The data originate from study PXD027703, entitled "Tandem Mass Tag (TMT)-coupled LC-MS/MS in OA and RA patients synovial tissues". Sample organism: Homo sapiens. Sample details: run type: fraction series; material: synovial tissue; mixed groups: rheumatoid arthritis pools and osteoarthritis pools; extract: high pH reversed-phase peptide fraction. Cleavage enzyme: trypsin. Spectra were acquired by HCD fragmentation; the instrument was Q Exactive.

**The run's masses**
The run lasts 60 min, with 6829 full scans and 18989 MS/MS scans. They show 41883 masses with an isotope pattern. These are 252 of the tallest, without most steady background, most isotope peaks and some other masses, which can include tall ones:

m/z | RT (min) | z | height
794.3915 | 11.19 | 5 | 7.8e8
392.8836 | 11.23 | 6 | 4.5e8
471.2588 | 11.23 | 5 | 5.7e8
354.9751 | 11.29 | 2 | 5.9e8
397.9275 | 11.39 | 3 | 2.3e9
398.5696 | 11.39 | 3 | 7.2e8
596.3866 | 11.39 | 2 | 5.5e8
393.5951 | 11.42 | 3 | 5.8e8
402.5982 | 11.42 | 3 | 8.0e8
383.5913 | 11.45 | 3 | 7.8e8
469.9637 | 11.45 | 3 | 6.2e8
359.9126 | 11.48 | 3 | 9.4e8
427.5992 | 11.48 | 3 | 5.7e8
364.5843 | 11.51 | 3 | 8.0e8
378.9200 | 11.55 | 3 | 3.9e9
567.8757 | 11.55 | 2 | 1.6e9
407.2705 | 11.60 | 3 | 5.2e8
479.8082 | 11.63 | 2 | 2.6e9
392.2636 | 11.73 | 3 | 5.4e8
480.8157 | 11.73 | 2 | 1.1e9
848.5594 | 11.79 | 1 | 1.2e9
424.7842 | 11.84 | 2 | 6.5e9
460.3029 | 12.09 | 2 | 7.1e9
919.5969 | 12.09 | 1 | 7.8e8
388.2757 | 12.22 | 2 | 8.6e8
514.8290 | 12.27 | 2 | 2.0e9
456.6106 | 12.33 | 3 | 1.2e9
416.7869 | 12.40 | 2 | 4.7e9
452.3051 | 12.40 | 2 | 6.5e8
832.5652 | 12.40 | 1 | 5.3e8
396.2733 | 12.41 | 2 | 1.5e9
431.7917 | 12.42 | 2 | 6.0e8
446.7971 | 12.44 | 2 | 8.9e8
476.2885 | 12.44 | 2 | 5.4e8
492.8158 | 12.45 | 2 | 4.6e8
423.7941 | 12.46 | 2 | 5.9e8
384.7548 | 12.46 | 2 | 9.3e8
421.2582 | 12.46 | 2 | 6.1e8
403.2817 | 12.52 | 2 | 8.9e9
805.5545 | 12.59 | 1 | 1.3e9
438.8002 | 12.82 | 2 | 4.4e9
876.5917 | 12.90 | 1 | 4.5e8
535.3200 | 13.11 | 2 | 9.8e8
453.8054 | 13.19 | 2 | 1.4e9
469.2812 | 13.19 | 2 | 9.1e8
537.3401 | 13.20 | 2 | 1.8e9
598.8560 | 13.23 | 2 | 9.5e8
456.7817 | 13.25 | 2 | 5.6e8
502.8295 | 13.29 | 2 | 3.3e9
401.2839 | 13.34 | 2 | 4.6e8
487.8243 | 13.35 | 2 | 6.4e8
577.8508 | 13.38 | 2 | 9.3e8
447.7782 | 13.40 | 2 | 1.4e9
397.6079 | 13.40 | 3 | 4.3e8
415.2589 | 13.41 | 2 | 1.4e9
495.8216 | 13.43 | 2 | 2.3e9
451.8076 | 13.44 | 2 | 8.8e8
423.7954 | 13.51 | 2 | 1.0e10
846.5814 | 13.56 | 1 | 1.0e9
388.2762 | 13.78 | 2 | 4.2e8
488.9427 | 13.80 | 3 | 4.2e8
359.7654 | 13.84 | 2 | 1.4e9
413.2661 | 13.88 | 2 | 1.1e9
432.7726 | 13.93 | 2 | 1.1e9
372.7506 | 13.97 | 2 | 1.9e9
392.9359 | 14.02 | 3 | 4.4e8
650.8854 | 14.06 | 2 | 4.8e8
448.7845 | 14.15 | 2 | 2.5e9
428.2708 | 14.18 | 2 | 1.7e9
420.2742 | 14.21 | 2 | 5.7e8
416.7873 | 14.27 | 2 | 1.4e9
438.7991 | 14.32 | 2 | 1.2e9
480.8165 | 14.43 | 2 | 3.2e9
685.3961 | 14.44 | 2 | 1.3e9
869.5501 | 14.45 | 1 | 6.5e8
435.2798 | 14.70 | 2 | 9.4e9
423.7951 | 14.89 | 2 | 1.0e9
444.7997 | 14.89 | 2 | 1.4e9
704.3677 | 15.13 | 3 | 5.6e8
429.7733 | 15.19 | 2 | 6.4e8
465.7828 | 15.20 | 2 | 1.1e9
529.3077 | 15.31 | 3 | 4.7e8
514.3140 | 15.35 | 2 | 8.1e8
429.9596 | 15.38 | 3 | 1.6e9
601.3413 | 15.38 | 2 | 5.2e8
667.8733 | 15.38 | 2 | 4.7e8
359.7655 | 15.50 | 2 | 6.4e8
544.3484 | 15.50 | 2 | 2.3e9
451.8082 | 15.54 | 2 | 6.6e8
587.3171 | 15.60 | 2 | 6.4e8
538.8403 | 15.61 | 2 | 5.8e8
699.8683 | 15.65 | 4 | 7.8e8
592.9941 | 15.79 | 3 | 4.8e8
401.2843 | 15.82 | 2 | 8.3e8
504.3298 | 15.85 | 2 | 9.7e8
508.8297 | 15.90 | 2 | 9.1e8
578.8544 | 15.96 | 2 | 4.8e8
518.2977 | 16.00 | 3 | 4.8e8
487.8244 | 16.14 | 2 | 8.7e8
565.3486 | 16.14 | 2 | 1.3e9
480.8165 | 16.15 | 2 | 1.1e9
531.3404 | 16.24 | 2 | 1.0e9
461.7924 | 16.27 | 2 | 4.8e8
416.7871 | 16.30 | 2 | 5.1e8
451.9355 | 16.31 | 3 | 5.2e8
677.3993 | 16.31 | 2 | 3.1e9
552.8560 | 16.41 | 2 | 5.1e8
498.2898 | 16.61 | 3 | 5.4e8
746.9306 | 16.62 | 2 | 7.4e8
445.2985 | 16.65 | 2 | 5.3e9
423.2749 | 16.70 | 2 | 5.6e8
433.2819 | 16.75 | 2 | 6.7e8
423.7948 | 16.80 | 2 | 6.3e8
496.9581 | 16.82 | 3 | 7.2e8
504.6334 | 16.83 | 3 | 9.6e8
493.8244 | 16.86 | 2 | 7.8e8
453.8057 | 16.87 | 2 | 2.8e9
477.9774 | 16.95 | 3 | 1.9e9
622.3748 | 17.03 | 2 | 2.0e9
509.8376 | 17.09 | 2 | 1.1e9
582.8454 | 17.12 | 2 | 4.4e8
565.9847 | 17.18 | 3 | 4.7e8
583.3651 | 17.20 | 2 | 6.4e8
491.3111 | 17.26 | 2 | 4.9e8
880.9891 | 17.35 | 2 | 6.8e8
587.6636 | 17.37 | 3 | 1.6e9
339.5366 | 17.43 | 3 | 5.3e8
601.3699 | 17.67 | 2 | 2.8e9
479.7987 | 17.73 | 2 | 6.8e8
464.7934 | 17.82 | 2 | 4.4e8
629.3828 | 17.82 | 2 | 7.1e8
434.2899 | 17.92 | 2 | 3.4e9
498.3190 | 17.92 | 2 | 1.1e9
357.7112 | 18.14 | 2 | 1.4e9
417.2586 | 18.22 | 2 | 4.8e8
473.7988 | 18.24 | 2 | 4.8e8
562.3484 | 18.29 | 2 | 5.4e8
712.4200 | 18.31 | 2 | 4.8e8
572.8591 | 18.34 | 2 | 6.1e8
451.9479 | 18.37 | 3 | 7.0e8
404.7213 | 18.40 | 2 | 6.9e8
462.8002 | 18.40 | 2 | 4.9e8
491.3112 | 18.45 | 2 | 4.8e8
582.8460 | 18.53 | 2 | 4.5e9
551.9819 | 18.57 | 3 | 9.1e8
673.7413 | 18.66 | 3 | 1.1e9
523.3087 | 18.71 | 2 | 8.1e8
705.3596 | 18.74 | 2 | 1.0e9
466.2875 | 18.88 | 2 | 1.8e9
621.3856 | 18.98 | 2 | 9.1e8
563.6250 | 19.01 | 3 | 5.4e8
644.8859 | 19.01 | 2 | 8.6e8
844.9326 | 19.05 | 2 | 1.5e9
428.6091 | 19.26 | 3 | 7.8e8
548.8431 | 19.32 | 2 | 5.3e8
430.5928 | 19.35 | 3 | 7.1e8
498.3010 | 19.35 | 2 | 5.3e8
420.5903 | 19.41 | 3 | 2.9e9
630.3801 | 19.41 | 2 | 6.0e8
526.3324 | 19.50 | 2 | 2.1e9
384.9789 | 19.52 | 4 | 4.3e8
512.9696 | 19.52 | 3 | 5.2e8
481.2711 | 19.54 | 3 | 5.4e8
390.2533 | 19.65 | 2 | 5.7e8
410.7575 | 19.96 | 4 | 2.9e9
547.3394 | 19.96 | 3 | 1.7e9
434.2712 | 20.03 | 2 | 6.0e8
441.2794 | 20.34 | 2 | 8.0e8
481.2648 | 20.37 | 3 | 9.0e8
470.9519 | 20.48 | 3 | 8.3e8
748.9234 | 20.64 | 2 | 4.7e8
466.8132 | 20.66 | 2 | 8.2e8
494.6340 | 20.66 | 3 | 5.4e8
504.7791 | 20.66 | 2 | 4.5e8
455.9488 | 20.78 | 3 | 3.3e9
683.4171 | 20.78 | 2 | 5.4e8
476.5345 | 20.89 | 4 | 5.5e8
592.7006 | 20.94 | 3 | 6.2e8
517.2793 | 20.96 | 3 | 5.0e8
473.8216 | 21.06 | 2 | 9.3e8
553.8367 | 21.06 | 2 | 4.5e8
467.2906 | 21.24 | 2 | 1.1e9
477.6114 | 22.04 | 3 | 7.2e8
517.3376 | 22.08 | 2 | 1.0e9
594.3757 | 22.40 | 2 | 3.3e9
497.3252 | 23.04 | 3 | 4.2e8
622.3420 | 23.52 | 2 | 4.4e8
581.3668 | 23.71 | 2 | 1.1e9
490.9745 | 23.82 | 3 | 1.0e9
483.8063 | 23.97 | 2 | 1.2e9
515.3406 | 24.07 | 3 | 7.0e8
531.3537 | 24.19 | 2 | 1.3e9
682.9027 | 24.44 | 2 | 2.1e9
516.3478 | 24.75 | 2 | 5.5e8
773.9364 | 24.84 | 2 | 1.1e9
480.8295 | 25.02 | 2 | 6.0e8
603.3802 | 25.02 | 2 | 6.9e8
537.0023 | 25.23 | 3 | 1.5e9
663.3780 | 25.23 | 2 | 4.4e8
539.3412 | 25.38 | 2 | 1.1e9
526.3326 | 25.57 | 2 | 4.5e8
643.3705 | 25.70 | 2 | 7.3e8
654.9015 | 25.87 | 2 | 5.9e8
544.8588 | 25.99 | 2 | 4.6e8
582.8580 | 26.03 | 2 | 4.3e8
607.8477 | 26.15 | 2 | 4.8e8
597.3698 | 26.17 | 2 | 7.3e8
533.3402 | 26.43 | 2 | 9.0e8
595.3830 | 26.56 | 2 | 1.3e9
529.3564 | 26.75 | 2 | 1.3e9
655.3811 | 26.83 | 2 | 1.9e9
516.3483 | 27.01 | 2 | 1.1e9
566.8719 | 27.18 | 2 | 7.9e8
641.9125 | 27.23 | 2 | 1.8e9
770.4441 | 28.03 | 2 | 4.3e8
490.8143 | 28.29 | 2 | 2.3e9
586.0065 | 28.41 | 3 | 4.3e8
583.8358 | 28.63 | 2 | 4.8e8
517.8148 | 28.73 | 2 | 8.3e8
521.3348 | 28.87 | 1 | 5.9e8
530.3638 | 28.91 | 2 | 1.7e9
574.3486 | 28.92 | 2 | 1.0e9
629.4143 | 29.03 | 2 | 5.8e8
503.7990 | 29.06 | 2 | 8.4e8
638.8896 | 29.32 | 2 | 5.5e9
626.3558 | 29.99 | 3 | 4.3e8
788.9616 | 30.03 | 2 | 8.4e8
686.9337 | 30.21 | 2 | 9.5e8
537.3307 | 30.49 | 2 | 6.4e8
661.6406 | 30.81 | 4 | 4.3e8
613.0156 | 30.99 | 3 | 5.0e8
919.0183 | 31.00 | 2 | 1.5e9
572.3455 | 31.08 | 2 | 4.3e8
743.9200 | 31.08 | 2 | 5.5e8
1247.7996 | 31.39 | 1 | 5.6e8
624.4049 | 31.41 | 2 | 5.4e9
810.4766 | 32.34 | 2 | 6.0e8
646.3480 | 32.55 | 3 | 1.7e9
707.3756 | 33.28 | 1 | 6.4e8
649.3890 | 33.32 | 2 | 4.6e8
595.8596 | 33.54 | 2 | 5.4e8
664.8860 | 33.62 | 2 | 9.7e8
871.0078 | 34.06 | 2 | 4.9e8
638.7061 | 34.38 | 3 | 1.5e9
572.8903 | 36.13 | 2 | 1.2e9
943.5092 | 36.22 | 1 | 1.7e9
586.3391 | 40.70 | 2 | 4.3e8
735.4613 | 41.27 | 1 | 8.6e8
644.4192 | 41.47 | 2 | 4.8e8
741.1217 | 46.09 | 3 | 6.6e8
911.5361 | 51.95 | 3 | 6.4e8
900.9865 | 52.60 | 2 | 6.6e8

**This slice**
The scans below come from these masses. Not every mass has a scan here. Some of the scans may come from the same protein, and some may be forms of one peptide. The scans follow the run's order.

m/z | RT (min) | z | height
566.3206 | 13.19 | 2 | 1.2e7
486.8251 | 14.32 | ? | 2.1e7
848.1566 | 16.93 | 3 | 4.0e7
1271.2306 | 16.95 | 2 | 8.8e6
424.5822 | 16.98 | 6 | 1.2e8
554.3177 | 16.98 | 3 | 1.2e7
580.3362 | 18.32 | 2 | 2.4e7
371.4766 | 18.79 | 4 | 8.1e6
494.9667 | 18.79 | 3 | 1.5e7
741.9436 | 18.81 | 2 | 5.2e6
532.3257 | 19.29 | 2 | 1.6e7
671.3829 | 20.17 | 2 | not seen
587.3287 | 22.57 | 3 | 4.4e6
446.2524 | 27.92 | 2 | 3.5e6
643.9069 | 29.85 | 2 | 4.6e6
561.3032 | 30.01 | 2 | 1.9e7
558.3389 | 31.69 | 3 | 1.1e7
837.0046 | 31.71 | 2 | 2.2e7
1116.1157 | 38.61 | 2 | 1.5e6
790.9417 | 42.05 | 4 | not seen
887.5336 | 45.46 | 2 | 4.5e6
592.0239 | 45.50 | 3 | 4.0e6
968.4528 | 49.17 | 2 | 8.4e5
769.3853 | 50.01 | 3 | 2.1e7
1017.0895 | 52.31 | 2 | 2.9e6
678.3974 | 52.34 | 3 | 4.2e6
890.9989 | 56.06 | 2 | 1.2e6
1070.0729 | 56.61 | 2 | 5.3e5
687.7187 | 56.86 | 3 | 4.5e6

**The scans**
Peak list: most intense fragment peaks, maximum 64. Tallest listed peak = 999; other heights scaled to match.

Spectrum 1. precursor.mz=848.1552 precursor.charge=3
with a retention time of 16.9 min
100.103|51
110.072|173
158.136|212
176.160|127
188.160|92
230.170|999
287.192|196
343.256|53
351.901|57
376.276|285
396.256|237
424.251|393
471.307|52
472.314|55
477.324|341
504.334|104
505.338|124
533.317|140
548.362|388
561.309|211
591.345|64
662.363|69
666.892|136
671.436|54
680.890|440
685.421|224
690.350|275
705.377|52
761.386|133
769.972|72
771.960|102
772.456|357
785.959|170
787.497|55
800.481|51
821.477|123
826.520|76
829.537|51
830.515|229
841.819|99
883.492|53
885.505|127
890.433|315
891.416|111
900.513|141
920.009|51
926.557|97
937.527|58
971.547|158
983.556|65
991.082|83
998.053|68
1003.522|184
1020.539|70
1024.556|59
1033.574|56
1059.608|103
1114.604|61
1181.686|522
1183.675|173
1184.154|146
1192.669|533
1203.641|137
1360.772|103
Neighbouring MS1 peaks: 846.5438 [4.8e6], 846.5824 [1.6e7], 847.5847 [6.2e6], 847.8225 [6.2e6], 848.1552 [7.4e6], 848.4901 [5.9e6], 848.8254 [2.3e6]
Candidate: (+229.16)-GHHEAEIK(+229.16)PLAQSHATK(+229.16) isolated at M+1 - 95%
Marked peaks:
* 230.170 = whole tag
* 1181.686 = y9+
* 680.890 = b8++
* 424.251 = b2+
* 548.362 = y3+
* 772.456 = y5+
* 477.324 = y2+
* 890.433 = b6+
* 376.276 = y1+
* 690.350 = b4+
* 396.256 = a2+
* 685.421 = y4+
* 561.309 = b3+
* 287.192 = b1+
* 1003.522 = b7+
* 110.072 = immonium H
* 785.959 = b10++
* 971.547 = y7+
* 900.513 = y6+
* 533.317 = a3+
* 761.386 = b5+
* 885.505 = b12++
* 821.477 = b11++
* 1059.608 = y15++
* 1360.772 = b8+
* 841.819 = parent-H2O+++
* 926.557 = y13++
* 991.082 = y14++
* 826.520 = y11++
* 769.972 = y10++
* 591.345 = y9++
* 1024.556 = b15-NH3++
* 883.492 = y6-NH3+
* 920.009 = b13-H2O++

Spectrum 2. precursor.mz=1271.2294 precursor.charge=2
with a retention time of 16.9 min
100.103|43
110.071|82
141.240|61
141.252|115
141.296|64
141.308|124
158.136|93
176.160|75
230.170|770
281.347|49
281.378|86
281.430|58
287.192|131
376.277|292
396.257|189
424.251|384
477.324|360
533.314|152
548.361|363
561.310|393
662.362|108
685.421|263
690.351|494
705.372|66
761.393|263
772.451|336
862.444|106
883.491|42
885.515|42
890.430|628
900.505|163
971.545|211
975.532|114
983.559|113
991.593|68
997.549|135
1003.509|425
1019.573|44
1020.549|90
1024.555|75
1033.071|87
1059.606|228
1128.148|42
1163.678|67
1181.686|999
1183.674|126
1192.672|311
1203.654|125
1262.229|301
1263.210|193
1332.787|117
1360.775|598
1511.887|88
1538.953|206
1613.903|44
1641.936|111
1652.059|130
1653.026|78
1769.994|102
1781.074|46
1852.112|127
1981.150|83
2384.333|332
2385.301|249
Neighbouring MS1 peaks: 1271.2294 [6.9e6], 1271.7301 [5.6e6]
Candidate: (+229.16)-GHHEAEIK(+229.16)PLAQSHATK(+229.16) - 50%; alternatively (+229.16)-GHHEAELK(+229.16)PLAQSHATK(+229.16) - 50%
Leucine and isoleucine cannot be told apart here.
Marked peaks for the first candidate:
* 1181.686 = y9+
* 230.170 = whole tag
* 890.430 = b6+
* 1360.775 = b8+
* 690.351 = b4+
* 1003.509 = b7+
* 561.310 = b3+
* 424.251 = b2+
* 548.361 = y3+
* 477.324 = y2+
* 772.451 = y5+
* 1262.229 = parent-H2O++
* 376.277 = y1+
* 761.393 = b5+
* 685.421 = y4+
* 1059.606 = y15++
* 971.545 = y7+
* 1538.953 = y10+
* 396.257 = a2+
* 900.505 = y6+
* 533.314 = a3+
* 997.549 = b14++
* 287.192 = b1+
* 1852.112 = y13+
* 1332.787 = a8+
* 1641.936 = b11+
* 662.362 = a4+
* 1769.994 = b12+
* 1033.071 = b15++
* 1981.150 = y14+
* 110.071 = immonium H
* 1024.555 = b15-NH3++
* 1163.678 = y9-H2O+
* 1781.074 = y12+
* 1128.148 = y16++
* 883.491 = y6-NH3+
* 885.515 = b12++

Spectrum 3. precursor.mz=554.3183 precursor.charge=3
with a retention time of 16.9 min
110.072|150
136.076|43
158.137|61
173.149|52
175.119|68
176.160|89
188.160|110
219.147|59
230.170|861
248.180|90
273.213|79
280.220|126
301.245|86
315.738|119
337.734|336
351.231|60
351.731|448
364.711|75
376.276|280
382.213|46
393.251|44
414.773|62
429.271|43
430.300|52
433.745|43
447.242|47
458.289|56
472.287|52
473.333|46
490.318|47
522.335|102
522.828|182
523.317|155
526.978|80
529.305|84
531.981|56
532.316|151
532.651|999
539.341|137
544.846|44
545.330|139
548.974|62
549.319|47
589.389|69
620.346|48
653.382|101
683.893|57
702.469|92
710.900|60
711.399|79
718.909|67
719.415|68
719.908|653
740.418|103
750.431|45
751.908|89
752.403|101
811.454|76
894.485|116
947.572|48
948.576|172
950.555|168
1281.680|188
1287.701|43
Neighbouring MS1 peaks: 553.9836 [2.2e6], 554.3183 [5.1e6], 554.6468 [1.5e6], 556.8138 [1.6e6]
Candidate: (+229.16)-K(+229.16)DM(+15.99)ASNYK(+229.16) isolated at M+1 - 99%
Marked peaks:
* 532.651 = parent-CH4SO+++
* 230.170 = whole tag
* 351.731 = b2++
* 376.276 = y1+
* 539.341 = y2+
* 894.485 = y6-CH4SO+
* 740.418 = y4+
* 653.382 = y3+
* 811.454 = y5+
* 136.076 = immonium Y

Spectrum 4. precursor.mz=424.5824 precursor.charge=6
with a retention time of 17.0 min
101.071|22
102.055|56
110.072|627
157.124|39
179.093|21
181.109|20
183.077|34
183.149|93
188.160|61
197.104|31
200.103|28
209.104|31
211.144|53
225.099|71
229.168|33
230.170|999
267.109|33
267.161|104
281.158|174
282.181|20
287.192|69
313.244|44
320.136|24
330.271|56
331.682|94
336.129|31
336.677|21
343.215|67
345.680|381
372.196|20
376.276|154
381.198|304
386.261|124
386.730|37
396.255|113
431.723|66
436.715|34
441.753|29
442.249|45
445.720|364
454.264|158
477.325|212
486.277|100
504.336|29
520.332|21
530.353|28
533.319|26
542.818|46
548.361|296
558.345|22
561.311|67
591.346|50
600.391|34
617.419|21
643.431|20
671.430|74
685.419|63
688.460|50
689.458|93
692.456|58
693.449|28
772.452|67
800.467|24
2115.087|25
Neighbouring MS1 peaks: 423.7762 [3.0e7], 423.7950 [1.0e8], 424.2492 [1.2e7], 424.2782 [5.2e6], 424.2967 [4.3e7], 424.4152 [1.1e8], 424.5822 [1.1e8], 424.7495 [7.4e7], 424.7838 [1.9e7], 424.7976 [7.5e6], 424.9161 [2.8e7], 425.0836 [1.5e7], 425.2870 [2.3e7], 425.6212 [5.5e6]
Candidate: (+229.16)-GHHEAEIK(+229.16)PLAQSHATK(+229.16) isolated at M+1 - 95%
Marked peaks:
* 230.170 = whole tag
* 110.072 = immonium H
* 345.680 = b4++
* 445.720 = b6++
* 381.198 = b5++
* 548.361 = y3+
* 477.325 = y2+
* 281.158 = b3++
* 454.264 = b8+++
* 376.276 = y1+
* 396.255 = a2+
* 486.277 = y7++
* 183.149 = int PL-CO
* 671.430 = int AEIK(+229.16)
* 225.099 = int SH
* 287.192 = b1+
* 343.215 = y4++
* 561.311 = b3+
* 772.452 = y5+
* 685.419 = y4+
* 102.055 = immonium E
* 211.144 = int PL
* 591.346 = y9++
* 542.818 = y8++
* 442.249 = y6-NH3++
* 386.730 = y5++
* 600.391 = int EIK(+229.16)
* 436.715 = b6-H2O++
* 267.109 = int HE
* 197.104 = int SH-CO
* 209.104 = int HA
* 441.753 = y6-H2O++
* 200.103 = int AQ
* 530.353 = y3-H2O+
* 533.319 = a3+
* 101.071 = immonium Q
* 336.677 = b4-H2O++
* 181.109 = int HA-CO
* 372.196 = b5-H2O++
* 282.181 = int PLA

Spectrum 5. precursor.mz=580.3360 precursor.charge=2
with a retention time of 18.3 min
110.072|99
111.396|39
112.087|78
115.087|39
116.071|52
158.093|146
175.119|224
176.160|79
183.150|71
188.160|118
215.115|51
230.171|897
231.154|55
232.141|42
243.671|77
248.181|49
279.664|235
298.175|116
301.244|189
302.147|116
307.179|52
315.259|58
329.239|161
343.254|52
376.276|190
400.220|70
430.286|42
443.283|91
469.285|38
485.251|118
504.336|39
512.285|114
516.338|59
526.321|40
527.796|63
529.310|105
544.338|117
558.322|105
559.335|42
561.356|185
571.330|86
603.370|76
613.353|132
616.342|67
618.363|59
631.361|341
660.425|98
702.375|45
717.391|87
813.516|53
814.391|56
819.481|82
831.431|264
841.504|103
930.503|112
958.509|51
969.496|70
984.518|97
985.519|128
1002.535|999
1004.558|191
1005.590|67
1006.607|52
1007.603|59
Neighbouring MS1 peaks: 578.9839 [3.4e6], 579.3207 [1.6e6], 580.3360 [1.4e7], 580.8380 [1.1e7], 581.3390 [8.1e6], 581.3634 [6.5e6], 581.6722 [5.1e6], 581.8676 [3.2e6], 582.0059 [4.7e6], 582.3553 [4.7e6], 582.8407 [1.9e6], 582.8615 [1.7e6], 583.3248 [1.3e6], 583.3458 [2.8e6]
Candidate: (+229.16)-VNTSPISGR - 99%
Marked peaks:
* 230.171 = whole tag
* 631.361 = b4+
* 831.431 = y8+
* 175.119 = y1+
* 301.244 = a1+
* 329.239 = b1+
* 158.093 = y1-NH3+
* 613.353 = b4-H2O+
* 302.147 = y3-NH3+
* 298.175 = int SPI
* 512.285 = y5-NH3+
* 529.310 = y5+
* 841.504 = b6+
* 443.283 = b2+
* 717.391 = y7+
* 571.330 = parent-H2O++
* 112.087 = immonium R-NH3
* 603.370 = a4+
* 616.342 = y6+
* 516.338 = a3+
* 215.115 = y2-NH3+
* 232.141 = y2+
* 526.321 = b3-H2O+

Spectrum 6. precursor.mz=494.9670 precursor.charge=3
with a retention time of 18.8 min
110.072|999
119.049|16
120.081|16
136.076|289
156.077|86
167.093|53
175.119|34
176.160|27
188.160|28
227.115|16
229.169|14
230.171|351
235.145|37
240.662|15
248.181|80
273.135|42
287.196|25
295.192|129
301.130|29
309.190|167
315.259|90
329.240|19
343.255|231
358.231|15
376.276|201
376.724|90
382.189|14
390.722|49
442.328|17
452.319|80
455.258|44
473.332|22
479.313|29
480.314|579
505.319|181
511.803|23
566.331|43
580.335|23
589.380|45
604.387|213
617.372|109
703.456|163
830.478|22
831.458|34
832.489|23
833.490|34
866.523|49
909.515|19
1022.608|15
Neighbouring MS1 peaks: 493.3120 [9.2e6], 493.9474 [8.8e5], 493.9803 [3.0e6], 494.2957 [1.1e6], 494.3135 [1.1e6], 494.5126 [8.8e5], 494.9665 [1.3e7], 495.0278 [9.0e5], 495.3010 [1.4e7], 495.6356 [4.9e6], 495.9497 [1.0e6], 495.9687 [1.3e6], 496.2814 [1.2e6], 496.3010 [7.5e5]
Candidate: (+229.16)-IHHYVVEK(+229.16) - 99%
Marked peaks:
* 110.072 = immonium H
* 480.314 = b2+
* 230.171 = whole tag
* 136.076 = immonium Y
* 343.255 = b1+
* 604.387 = y3+
* 376.276 = y1+
* 505.319 = y2+
* 309.190 = b3++
* 703.456 = y4+
* 617.372 = b3+
* 315.259 = a1+
* 452.319 = a2+
* 390.722 = b4++
* 866.523 = y5+
* 589.380 = a3+
* 273.135 = int HY-CO
* 301.130 = int HY
* 240.662 = b2++

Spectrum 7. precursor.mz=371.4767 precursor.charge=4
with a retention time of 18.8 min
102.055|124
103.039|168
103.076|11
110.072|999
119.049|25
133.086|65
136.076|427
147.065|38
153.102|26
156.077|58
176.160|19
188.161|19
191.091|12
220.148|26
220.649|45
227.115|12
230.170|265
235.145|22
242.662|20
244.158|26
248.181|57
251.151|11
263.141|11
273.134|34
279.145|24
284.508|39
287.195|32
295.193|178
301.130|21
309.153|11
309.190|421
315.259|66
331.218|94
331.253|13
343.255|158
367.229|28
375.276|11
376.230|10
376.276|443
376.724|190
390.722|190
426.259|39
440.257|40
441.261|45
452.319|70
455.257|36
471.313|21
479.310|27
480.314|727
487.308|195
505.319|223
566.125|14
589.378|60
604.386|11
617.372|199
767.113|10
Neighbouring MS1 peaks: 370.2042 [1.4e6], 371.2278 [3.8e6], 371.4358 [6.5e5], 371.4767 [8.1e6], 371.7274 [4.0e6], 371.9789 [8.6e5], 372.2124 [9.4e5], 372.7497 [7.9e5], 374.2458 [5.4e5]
Same neutral mass as scan 6, in a different charge state and at about the same time. Recurring here: scan 6's b1+, b2+, b3+, b3++, b4++, y1+, y2+ and y3+.
Candidate: (+229.16)-IHHYVVEK(+229.16) - 99%
Marked peaks:
* 110.072 = immonium H
* 480.314 = b2+
* 376.276 = y1+
* 136.076 = immonium Y
* 309.190 = b3++
* 230.170 = whole tag
* 505.319 = y2+
* 617.372 = b3+
* 487.308 = y2-H2O+
* 390.722 = b4++
* 343.255 = b1+
* 102.055 = immonium E
* 452.319 = a2+
* 315.259 = a1+
* 589.378 = a3+
* 440.257 = b5++
* 273.134 = int HY-CO
* 244.158 = y2-H2O++
* 235.145 = int YV-CO
* 301.130 = int HY
* 263.141 = int YV
* 604.386 = y3+

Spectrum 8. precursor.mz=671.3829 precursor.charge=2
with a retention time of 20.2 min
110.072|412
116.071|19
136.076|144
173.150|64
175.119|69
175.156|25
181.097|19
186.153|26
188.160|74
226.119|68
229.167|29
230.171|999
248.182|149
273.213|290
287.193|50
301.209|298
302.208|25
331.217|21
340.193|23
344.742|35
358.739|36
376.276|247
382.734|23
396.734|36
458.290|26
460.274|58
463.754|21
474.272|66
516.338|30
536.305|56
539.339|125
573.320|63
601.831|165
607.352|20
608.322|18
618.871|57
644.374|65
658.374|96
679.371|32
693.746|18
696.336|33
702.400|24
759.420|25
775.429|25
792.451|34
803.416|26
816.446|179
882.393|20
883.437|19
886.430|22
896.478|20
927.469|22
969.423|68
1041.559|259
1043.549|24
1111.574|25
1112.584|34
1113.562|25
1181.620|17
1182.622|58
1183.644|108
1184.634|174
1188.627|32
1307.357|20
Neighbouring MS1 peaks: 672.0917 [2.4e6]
Candidate: (+229.16)-APQGGYYK(+229.16) - 99%
Marked peaks:
* 230.171 = whole tag
* 301.209 = b1+
* 273.213 = a1+
* 1041.559 = y7+
* 376.276 = y1+
* 816.446 = y5+
* 136.076 = immonium Y
* 539.339 = y2+
* 803.416 = b6+
* 775.429 = a6+
* 759.420 = y4+
* 702.400 = y3+
* 927.469 = y6-NH3+

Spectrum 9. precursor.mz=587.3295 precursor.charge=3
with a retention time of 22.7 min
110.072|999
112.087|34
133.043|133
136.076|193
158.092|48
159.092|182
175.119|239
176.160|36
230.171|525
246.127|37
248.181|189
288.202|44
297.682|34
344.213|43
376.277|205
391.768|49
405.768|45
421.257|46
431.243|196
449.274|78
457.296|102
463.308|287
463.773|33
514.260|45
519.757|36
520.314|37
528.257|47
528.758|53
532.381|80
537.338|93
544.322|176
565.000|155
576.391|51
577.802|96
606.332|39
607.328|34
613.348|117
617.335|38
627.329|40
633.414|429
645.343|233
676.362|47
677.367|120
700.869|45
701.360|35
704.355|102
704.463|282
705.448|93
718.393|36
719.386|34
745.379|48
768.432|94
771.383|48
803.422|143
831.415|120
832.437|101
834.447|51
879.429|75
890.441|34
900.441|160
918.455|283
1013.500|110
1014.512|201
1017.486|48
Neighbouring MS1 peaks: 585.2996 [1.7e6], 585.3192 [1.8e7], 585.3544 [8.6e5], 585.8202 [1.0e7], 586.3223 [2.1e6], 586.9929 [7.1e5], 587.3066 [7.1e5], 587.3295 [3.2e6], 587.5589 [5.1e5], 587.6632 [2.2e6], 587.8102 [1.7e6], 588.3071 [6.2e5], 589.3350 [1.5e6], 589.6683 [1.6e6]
Candidate: (+229.16)-GEQTWSHAGISK(+229.16) isolated at M+1 - 90%
Marked peaks:
* 110.072 = immonium H
* 230.171 = whole tag
* 633.414 = y4+
* 463.308 = y2+
* 918.455 = b6+
* 704.463 = y5+
* 645.343 = b4+
* 376.277 = y1+
* 159.092 = immonium W
* 900.441 = b6-H2O+
* 803.422 = a5+
* 831.415 = b5+
* 528.758 = b7++ isotope
* 576.391 = y3+
* 528.257 = b7++
* 421.257 = y6++
* 344.213 = y5-NH3++
* 627.329 = b4-H2O+

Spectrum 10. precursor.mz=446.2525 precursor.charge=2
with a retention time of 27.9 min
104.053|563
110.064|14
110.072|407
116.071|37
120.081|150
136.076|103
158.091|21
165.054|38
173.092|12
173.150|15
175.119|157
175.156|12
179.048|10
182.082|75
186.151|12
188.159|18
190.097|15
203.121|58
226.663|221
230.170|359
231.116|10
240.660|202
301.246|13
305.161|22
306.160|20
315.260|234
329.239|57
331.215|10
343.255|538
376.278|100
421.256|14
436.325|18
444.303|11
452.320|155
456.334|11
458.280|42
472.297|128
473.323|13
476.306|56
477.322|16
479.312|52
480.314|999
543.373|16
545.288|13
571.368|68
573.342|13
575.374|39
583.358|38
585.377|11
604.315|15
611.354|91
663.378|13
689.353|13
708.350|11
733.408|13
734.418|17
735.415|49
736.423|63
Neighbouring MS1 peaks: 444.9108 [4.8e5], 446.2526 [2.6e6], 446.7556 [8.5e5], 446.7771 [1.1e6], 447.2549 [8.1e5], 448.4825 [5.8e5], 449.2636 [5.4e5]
Candidate: none found

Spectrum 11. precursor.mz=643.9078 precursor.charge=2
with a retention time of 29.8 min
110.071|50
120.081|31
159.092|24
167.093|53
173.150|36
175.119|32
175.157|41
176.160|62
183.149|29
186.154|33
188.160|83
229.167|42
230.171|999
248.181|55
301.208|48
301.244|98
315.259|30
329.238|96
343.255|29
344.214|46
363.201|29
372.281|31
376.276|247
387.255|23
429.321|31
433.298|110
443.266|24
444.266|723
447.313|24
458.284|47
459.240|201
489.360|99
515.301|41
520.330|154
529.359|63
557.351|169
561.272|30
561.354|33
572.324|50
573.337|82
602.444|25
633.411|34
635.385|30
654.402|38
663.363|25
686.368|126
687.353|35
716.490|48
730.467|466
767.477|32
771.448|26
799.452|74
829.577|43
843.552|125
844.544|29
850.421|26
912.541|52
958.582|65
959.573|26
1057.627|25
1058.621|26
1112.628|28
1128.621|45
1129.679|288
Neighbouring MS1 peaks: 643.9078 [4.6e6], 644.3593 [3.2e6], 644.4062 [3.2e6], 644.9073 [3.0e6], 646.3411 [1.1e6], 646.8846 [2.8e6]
Candidate: (+229.16)-VDIPISGK(+229.16) - 99%
Marked peaks:
* 230.171 = whole tag
* 444.266 = b2+
* 730.467 = y5+
* 376.276 = y1+
* 557.351 = b3+
* 520.330 = y3+
* 843.552 = y6+
* 433.298 = y2+
* 301.244 = a1+
* 329.238 = b1+
* 958.582 = y7+
* 529.359 = a3+
* 654.402 = b4+
* 633.411 = y4+

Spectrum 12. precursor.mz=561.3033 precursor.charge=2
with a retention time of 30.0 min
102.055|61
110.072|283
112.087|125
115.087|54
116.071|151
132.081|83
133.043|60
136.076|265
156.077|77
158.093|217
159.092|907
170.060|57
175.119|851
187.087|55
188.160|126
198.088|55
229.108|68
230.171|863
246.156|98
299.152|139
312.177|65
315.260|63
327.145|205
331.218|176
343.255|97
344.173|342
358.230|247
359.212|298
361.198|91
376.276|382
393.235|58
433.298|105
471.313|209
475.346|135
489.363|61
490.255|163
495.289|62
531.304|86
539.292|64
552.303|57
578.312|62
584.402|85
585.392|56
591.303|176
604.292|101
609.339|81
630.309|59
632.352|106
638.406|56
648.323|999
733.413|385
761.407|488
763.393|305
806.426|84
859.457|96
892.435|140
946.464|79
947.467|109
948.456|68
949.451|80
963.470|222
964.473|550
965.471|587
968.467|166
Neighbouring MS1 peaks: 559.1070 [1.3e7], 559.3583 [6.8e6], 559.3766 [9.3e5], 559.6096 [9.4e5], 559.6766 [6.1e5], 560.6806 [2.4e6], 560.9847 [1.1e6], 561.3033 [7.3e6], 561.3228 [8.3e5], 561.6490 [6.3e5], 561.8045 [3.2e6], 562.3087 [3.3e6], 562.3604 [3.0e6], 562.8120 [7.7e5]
Candidate: (+229.16)-EMTGIWR - 70%; alternatively (+229.16)-EMTGLWR - 30%
Leucine and isoleucine cannot be told apart here.
Marked peaks for the first candidate:
* 648.323 = b4+
* 159.092 = immonium W
* 230.171 = whole tag
* 175.119 = y1+
* 761.407 = b5+
* 733.413 = a5+
* 344.173 = y2-NH3+
* 763.393 = y6+
* 359.212 = b1+
* 158.093 = y1-NH3+
* 591.303 = b3+
* 331.218 = a1+
* 490.255 = b2+
* 112.087 = immonium R-NH3
* 632.352 = y5+
* 361.198 = y2+
* 531.304 = y4+
* 102.055 = immonium E
* 630.309 = b4-H2O+
* 552.303 = parent-H2O++

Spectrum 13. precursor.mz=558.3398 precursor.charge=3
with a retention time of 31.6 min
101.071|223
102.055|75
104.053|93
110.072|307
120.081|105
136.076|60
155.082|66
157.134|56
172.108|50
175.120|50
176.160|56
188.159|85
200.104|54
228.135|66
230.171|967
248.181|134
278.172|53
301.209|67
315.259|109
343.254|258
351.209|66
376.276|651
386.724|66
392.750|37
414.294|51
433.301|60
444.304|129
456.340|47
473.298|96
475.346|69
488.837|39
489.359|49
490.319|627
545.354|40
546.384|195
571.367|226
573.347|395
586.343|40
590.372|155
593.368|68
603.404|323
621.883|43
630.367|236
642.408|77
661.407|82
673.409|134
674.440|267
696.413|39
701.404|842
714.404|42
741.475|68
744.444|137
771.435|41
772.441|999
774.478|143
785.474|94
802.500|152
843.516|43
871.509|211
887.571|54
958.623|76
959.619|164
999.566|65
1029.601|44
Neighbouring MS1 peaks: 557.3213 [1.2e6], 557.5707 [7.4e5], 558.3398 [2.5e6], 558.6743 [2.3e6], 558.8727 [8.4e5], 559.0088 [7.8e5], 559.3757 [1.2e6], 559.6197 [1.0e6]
Candidate: (+229.16)-LTEQAVQAINK(+229.16) - 99%
Marked peaks:
* 772.441 = b5+
* 230.171 = whole tag
* 701.404 = b4+
* 376.276 = y1+
* 490.319 = y2+
* 573.347 = b3+
* 603.404 = y3+
* 674.440 = y4+
* 343.254 = b1+
* 101.071 = immonium Q
* 871.509 = b6+
* 802.500 = y5+
* 744.444 = a5+
* 673.409 = a4+
* 444.304 = b2+
* 315.259 = a1+
* 473.298 = y2-NH3+
* 785.474 = y5-NH3+
* 102.055 = immonium E
* 228.135 = int VQ
* 999.566 = b7+
* 200.104 = int QA
* 172.108 = int QA-CO
* 843.516 = a6+
* 545.354 = a3+

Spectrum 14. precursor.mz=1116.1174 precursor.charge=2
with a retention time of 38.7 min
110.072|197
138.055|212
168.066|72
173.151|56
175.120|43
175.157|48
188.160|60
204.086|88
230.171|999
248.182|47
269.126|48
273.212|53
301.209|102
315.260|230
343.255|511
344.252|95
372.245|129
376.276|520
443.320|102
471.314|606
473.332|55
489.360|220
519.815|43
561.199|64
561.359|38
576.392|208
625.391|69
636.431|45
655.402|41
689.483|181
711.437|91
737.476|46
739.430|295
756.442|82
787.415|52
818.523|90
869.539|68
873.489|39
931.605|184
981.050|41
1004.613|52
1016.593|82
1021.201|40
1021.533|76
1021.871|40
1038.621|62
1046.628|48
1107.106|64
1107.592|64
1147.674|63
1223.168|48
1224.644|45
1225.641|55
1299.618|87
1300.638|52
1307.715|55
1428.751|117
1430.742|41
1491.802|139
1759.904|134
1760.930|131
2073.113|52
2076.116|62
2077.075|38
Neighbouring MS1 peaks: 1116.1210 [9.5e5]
Candidate: (+229.16)-IQPGNPSC(+57.02)TDLELSLK(+229.16) isolated at M+1 - 99%
Marked peaks:
* 230.171 = whole tag
* 471.314 = b2+
* 376.276 = y1+
* 343.255 = b1+
* 739.430 = b5+
* 315.260 = a1+
* 489.360 = y2+
* 576.392 = y3+
* 931.605 = y6+
* 689.483 = y4+
* 1491.802 = y11+
* 1759.904 = y14+
* 443.320 = a2+
* 711.437 = a5+
* 818.523 = y5+
* 1299.618 = b10+
* 625.391 = b4+
* 1107.106 = parent-NH3++
* 561.199 = int PSC(+57.02)TD
* 1147.674 = y8+
* 1307.715 = y9+
* 269.126 = int PGN
* 1046.628 = y7+

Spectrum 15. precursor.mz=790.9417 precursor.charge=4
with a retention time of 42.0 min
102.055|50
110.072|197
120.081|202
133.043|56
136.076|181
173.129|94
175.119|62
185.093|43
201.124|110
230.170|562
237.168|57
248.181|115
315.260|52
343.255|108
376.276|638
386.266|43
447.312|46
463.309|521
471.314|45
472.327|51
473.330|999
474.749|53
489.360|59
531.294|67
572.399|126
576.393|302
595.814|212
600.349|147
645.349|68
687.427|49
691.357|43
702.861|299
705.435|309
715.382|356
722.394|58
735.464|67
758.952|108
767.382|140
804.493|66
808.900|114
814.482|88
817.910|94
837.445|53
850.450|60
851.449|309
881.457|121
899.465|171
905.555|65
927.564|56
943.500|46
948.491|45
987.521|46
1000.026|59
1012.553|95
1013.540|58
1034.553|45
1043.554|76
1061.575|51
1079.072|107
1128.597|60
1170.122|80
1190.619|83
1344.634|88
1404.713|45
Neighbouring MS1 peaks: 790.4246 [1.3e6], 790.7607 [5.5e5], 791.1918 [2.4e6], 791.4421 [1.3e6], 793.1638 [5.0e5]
Candidate: (+229.16)-IQEDPSLC(+57.02)GDK(+229.16)PSISAVTVELSK(+229.16) - 99%
Marked peaks:
* 376.276 = y1+
* 230.170 = whole tag
* 463.309 = y2+
* 715.382 = b4+
* 705.435 = y4+
* 851.449 = b11++
* 576.393 = y3+
* 899.465 = b6+
* 881.457 = b6-H2O+
* 201.124 = int SL
* 343.255 = b1+
* 1079.072 = b16++
* 1012.553 = b7+
* 173.129 = int SL-CO
* 1344.634 = b10+
* 1170.122 = b18-H2O++
* 1043.554 = b15++
* 905.555 = y6+
* 1128.597 = b17++
* 1000.026 = b14++
* 133.043 = immonium C(cam)
* 315.260 = a1+
* 102.055 = immonium E
* 687.427 = y4-H2O+
* 943.500 = b13++
* 471.314 = b2+
* 1034.553 = b15-H2O++
* 185.093 = int PS

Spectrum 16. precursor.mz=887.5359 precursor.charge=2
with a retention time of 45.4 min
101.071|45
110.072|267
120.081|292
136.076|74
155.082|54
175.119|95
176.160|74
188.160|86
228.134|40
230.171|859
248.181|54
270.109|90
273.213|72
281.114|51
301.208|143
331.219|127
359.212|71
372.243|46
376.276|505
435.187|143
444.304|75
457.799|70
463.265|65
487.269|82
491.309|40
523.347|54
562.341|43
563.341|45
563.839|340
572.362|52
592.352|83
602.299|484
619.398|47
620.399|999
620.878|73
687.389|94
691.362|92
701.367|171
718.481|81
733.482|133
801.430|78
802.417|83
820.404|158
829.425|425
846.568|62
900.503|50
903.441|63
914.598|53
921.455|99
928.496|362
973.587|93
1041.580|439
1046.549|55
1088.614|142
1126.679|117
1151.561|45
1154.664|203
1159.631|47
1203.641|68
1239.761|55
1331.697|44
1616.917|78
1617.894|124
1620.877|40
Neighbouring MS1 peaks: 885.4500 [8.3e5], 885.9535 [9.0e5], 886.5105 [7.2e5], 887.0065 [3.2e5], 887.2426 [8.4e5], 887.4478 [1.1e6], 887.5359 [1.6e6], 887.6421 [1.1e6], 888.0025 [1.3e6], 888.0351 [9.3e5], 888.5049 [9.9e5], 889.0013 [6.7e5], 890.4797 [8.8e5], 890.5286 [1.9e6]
Candidate: (+229.16)-AGEDVQVLIPFK(+229.16) - 90%
Marked peaks:
* 620.399 = y3+
* 230.171 = whole tag
* 376.276 = y1+
* 602.299 = b4+
* 1041.580 = b8+
* 829.425 = b6+
* 928.496 = b7+
* 120.081 = immonium F
* 1154.664 = b9+
* 701.367 = b5+
* 301.208 = b1+
* 733.482 = y4+
* 487.269 = b3+
* 801.430 = a6+
* 273.213 = a1+
* 846.568 = y5+
* 523.347 = y2+
* 900.503 = a7+
* 101.071 = immonium Q
* 228.134 = int VQ

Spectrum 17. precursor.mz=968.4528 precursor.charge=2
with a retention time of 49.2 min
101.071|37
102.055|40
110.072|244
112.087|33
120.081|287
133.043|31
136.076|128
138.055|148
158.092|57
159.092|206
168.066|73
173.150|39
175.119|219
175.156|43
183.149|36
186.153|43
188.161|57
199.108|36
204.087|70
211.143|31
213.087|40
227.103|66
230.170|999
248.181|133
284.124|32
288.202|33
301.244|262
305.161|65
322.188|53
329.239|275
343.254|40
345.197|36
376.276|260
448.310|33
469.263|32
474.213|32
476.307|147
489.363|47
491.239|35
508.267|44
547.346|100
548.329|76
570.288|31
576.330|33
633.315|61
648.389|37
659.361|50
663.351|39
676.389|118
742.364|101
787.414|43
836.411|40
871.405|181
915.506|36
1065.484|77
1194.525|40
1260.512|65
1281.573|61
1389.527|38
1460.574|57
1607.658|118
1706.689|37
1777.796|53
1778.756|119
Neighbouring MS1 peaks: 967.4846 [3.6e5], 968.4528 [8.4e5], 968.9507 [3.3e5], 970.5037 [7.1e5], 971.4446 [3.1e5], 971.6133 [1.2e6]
Candidate: (+229.16)-VFAEC(+57.02)NDESFWFR - 99%
Marked peaks:
* 230.170 = whole tag
* 120.081 = immonium F
* 329.239 = b1+
* 301.244 = a1+
* 175.119 = y1+
* 159.092 = immonium W
* 871.405 = y6+
* 476.307 = b2+
* 676.389 = b4+
* 1607.658 = y12+
* 742.364 = y5+
* 547.346 = b3+
* 1065.484 = b7+
* 1260.512 = y9+
* 305.161 = y2-NH3+
* 1281.573 = b9+
* 158.092 = y1-NH3+
* 1460.574 = y11+
* 322.188 = y2+
* 508.267 = y3+
* 836.411 = b5+
* 1194.525 = b8+
* 102.055 = immonium E
* 1389.527 = y10+
* 648.389 = a4+
* 491.239 = y3-NH3+
* 448.310 = a2+
* 112.087 = immonium R-NH3
* 133.043 = immonium C(cam)

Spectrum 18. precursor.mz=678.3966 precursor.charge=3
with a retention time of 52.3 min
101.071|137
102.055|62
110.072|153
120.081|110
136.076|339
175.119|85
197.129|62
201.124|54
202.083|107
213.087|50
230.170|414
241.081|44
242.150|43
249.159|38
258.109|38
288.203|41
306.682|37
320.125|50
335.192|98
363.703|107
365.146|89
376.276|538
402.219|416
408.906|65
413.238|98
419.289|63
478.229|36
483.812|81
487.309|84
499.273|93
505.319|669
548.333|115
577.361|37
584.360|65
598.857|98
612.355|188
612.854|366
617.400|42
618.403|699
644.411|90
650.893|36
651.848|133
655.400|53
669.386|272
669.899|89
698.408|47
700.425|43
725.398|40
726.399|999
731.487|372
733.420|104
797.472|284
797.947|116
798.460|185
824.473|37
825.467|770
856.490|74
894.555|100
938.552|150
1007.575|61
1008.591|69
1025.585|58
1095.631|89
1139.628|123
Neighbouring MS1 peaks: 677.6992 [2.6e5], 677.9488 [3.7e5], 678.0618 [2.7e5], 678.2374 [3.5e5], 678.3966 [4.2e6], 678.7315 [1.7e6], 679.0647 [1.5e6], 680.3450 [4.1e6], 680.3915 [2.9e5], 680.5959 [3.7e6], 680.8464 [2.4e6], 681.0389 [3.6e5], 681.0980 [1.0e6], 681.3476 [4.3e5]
Candidate: (+229.16)-GDPLGGVISNYLLEK(+229.16) - 99%
Marked peaks:
* 726.399 = b6+
* 825.467 = b7+
* 618.403 = y3+
* 505.319 = y2+
* 376.276 = y1+
* 402.219 = b2+
* 230.170 = whole tag
* 731.487 = y4+
* 136.076 = immonium Y
* 797.472 = a7+
* 612.355 = b4+
* 938.552 = b8+
* 1139.628 = b10+
* 202.083 = int SN
* 894.555 = y5+
* 499.273 = b3+
* 1095.631 = y7+
* 365.146 = int SNY
* 487.309 = y2-H2O+
* 1008.591 = y6+
* 584.360 = a4+
* 102.055 = immonium E
* 1007.575 = b9-H2O+
* 1025.585 = b9+
* 201.124 = int IS
* 213.087 = int DP
* 698.408 = a6+
* 478.229 = int ISNY

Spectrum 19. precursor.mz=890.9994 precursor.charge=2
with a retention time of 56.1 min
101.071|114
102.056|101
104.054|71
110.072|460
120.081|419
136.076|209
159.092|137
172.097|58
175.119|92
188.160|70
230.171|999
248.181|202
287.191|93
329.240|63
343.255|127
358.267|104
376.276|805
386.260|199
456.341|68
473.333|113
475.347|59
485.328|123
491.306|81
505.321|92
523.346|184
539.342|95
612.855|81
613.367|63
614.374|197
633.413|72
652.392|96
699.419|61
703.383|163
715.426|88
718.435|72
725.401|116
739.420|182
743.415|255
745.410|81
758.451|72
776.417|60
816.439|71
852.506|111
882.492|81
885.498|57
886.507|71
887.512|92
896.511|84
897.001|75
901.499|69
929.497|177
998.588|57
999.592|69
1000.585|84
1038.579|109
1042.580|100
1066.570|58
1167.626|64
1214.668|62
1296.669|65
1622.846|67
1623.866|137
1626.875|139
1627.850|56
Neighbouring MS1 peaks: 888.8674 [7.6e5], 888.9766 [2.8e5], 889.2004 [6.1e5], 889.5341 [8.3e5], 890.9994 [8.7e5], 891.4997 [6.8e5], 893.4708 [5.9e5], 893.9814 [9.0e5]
Candidate: (+229.16)-GVVEEWLSEFK(+229.16) - 99%
Marked peaks:
* 230.171 = whole tag
* 376.276 = y1+
* 120.081 = immonium F
* 743.415 = b5+
* 386.260 = b2+
* 614.374 = b4+
* 523.346 = y2+
* 739.420 = y4+
* 929.497 = b6+
* 159.092 = immonium W
* 485.328 = b3+
* 725.401 = b5-H2O+
* 852.506 = y5+
* 1038.579 = y6+
* 358.267 = a2+
* 102.056 = immonium E
* 1042.580 = b7+
* 652.392 = y3+
* 287.191 = b1+
* 882.492 = parent-NH3++
* 901.499 = a6+
* 1296.669 = y8+
* 1167.626 = y7+

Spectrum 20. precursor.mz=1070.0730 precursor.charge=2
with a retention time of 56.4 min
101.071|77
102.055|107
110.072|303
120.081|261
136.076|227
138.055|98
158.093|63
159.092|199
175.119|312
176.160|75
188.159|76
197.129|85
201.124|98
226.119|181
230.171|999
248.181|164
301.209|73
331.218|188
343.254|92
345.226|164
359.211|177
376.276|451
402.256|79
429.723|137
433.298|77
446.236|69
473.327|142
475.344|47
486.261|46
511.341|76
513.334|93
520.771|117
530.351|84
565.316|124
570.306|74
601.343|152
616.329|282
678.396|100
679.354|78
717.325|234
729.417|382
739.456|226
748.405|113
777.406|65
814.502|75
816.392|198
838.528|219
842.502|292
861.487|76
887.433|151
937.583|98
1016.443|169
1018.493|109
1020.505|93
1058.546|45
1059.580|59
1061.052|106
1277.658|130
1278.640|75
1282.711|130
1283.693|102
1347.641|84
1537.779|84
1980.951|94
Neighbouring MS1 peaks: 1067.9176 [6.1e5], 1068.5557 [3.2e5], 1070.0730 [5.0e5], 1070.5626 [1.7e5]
Candidate: (+229.16)-ELEFLSMANVELSSLAR isolated at M+1 - 75%
Marked peaks:
* 230.171 = whole tag
* 175.119 = y1+
* 120.081 = immonium F
* 331.218 = a1+
* 359.211 = b1+
* 601.343 = b3+
* 1277.658 = y12+
* 748.405 = b4+
* 102.055 = immonium E
* 1061.052 = parent-NH3++
* 1537.779 = y14+
* 861.487 = b5+
* 158.093 = y1-NH3+
* 1059.580 = y10+
* 486.261 = y9-NH3++

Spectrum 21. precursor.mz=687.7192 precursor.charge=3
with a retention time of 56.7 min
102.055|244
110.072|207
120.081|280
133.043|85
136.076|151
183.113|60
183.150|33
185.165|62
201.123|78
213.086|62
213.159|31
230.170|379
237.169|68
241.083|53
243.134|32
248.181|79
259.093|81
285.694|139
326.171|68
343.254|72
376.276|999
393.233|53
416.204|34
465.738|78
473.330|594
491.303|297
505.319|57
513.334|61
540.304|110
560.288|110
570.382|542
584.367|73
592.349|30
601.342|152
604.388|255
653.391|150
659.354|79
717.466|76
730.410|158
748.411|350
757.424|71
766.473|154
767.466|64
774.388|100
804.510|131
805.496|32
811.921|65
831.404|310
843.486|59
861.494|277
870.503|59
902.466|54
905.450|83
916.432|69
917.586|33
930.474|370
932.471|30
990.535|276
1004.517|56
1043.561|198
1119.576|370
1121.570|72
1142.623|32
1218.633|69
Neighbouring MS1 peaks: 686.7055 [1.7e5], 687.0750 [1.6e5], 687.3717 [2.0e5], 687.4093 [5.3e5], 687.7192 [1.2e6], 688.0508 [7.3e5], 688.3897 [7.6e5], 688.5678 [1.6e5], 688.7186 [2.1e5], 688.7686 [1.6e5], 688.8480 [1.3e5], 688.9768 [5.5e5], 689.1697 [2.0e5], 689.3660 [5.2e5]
Candidate: (+229.16)-IEEFLEEVLC(+57.02)PPK(+229.16) - 99%
Marked peaks:
* 376.276 = y1+
* 473.330 = y2+
* 570.382 = y3+
* 230.170 = whole tag
* 1119.576 = b7+
* 748.411 = b4+
* 120.081 = immonium F
* 861.494 = b5+
* 990.535 = b6+
* 102.055 = immonium E
* 730.410 = y4+
* 601.342 = b3+
* 285.694 = y3++
* 133.043 = immonium C(cam)
* 259.093 = int EE
* 343.254 = b1+
* 1218.633 = b8+
* 237.169 = y2++
* 185.165 = int VL-CO
* 843.486 = y5+
* 241.083 = int EE-H2O
* 243.134 = int LE
* 213.159 = int VL

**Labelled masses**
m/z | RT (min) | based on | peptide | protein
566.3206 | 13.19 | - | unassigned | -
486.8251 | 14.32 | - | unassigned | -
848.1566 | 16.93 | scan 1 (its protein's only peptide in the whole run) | (+229.16)-GHHEAEIK(+229.16)PLAQSHATK(+229.16) isolated at M+1 | MB (rests on one peptide)
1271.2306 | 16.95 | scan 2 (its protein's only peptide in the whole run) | (+229.16)-GHHEAEIK(+229.16)PLAQSHATK(+229.16) (I or L uncertain) | MB (rests on one peptide)
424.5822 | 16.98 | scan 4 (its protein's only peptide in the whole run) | (+229.16)-GHHEAEIK(+229.16)PLAQSHATK(+229.16) isolated at M+1 | MB (rests on one peptide)
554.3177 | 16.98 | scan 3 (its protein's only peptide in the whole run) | (+229.16)-K(+229.16)DM(+15.99)ASNYK(+229.16) isolated at M+1 | MB (rests on one peptide)
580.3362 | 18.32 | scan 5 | (+229.16)-VNTSPISGR | TTN
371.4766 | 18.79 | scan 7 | (+229.16)-IHHYVVEK(+229.16) | TTN
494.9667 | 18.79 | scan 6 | (+229.16)-IHHYVVEK(+229.16) | TTN
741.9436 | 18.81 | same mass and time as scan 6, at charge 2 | (+229.16)-IHHYVVEK(+229.16) | TTN
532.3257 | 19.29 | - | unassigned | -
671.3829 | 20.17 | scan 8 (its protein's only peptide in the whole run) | (+229.16)-APQGGYYK(+229.16) | SRPX (rests on one peptide)
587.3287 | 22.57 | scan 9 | (+229.16)-GEQTWSHAGISK(+229.16) isolated at M+1 | TTN
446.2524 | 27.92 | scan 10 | unassigned | -
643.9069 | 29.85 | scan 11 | (+229.16)-VDIPISGK(+229.16) | TTN
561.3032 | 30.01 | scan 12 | (+229.16)-EMTGIWR (I or L uncertain) | CLIC4 (or a close relative)
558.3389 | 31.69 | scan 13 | (+229.16)-LTEQAVQAINK(+229.16) | CPPED1
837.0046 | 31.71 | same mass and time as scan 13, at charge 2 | (+229.16)-LTEQAVQAINK(+229.16) | CPPED1
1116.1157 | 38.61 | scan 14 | (+229.16)-IQPGNPSC(+57.02)TDLELSLK(+229.16) isolated at M+1 | AP1B1
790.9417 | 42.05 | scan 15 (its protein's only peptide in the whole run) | (+229.16)-IQEDPSLC(+57.02)GDK(+229.16)PSISAVTVELSK(+229.16) | COMMD9 (rests on one peptide)
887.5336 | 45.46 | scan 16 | (+229.16)-AGEDVQVLIPFK(+229.16) | TTN
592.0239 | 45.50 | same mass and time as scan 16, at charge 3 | (+229.16)-AGEDVQVLIPFK(+229.16) | TTN
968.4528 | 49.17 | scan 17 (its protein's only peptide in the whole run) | (+229.16)-VFAEC(+57.02)NDESFWFR | OCIAD1 (rests on one peptide)
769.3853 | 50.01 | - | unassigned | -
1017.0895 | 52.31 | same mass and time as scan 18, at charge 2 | (+229.16)-GDPLGGVISNYLLEK(+229.16) | MYO1B
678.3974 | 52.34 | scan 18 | (+229.16)-GDPLGGVISNYLLEK(+229.16) | MYO1B
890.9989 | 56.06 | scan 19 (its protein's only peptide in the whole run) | (+229.16)-GVVEEWLSEFK(+229.16) | HYCC1 (rests on one peptide)
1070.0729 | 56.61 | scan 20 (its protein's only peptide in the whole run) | (+229.16)-ELEFLSMANVELSSLAR isolated at M+1 (uncertain) | ANP32E, if the peptide is right (rests on one peptide)
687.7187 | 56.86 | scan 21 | (+229.16)-IEEFLEEVLC(+57.02)PPK(+229.16) | CLIC4

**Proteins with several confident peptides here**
- Scans 1, 2, 3 and 4: 2 peptides of Myoglobin (MB, P02144). These scans cover residues 81-97 and 141-148 of its 154 residues.
- Scans 5, 6, 7, 9, 11 and 16: 5 peptides of Titin (TTN, Q8WZ42). These scans cover residues 27423-27430, 28212-28223, 28432-28443, 28733-28741 and 29407-29414 of its 34350 residues.
- Scans 12 and 21: 2 peptides of Chloride intracellular channel protein 4 (CLIC4, Q9Y696). These scans cover residues 91-103 and 213-219 of its 253 residues. 1 of the peptides could also come from a close relative.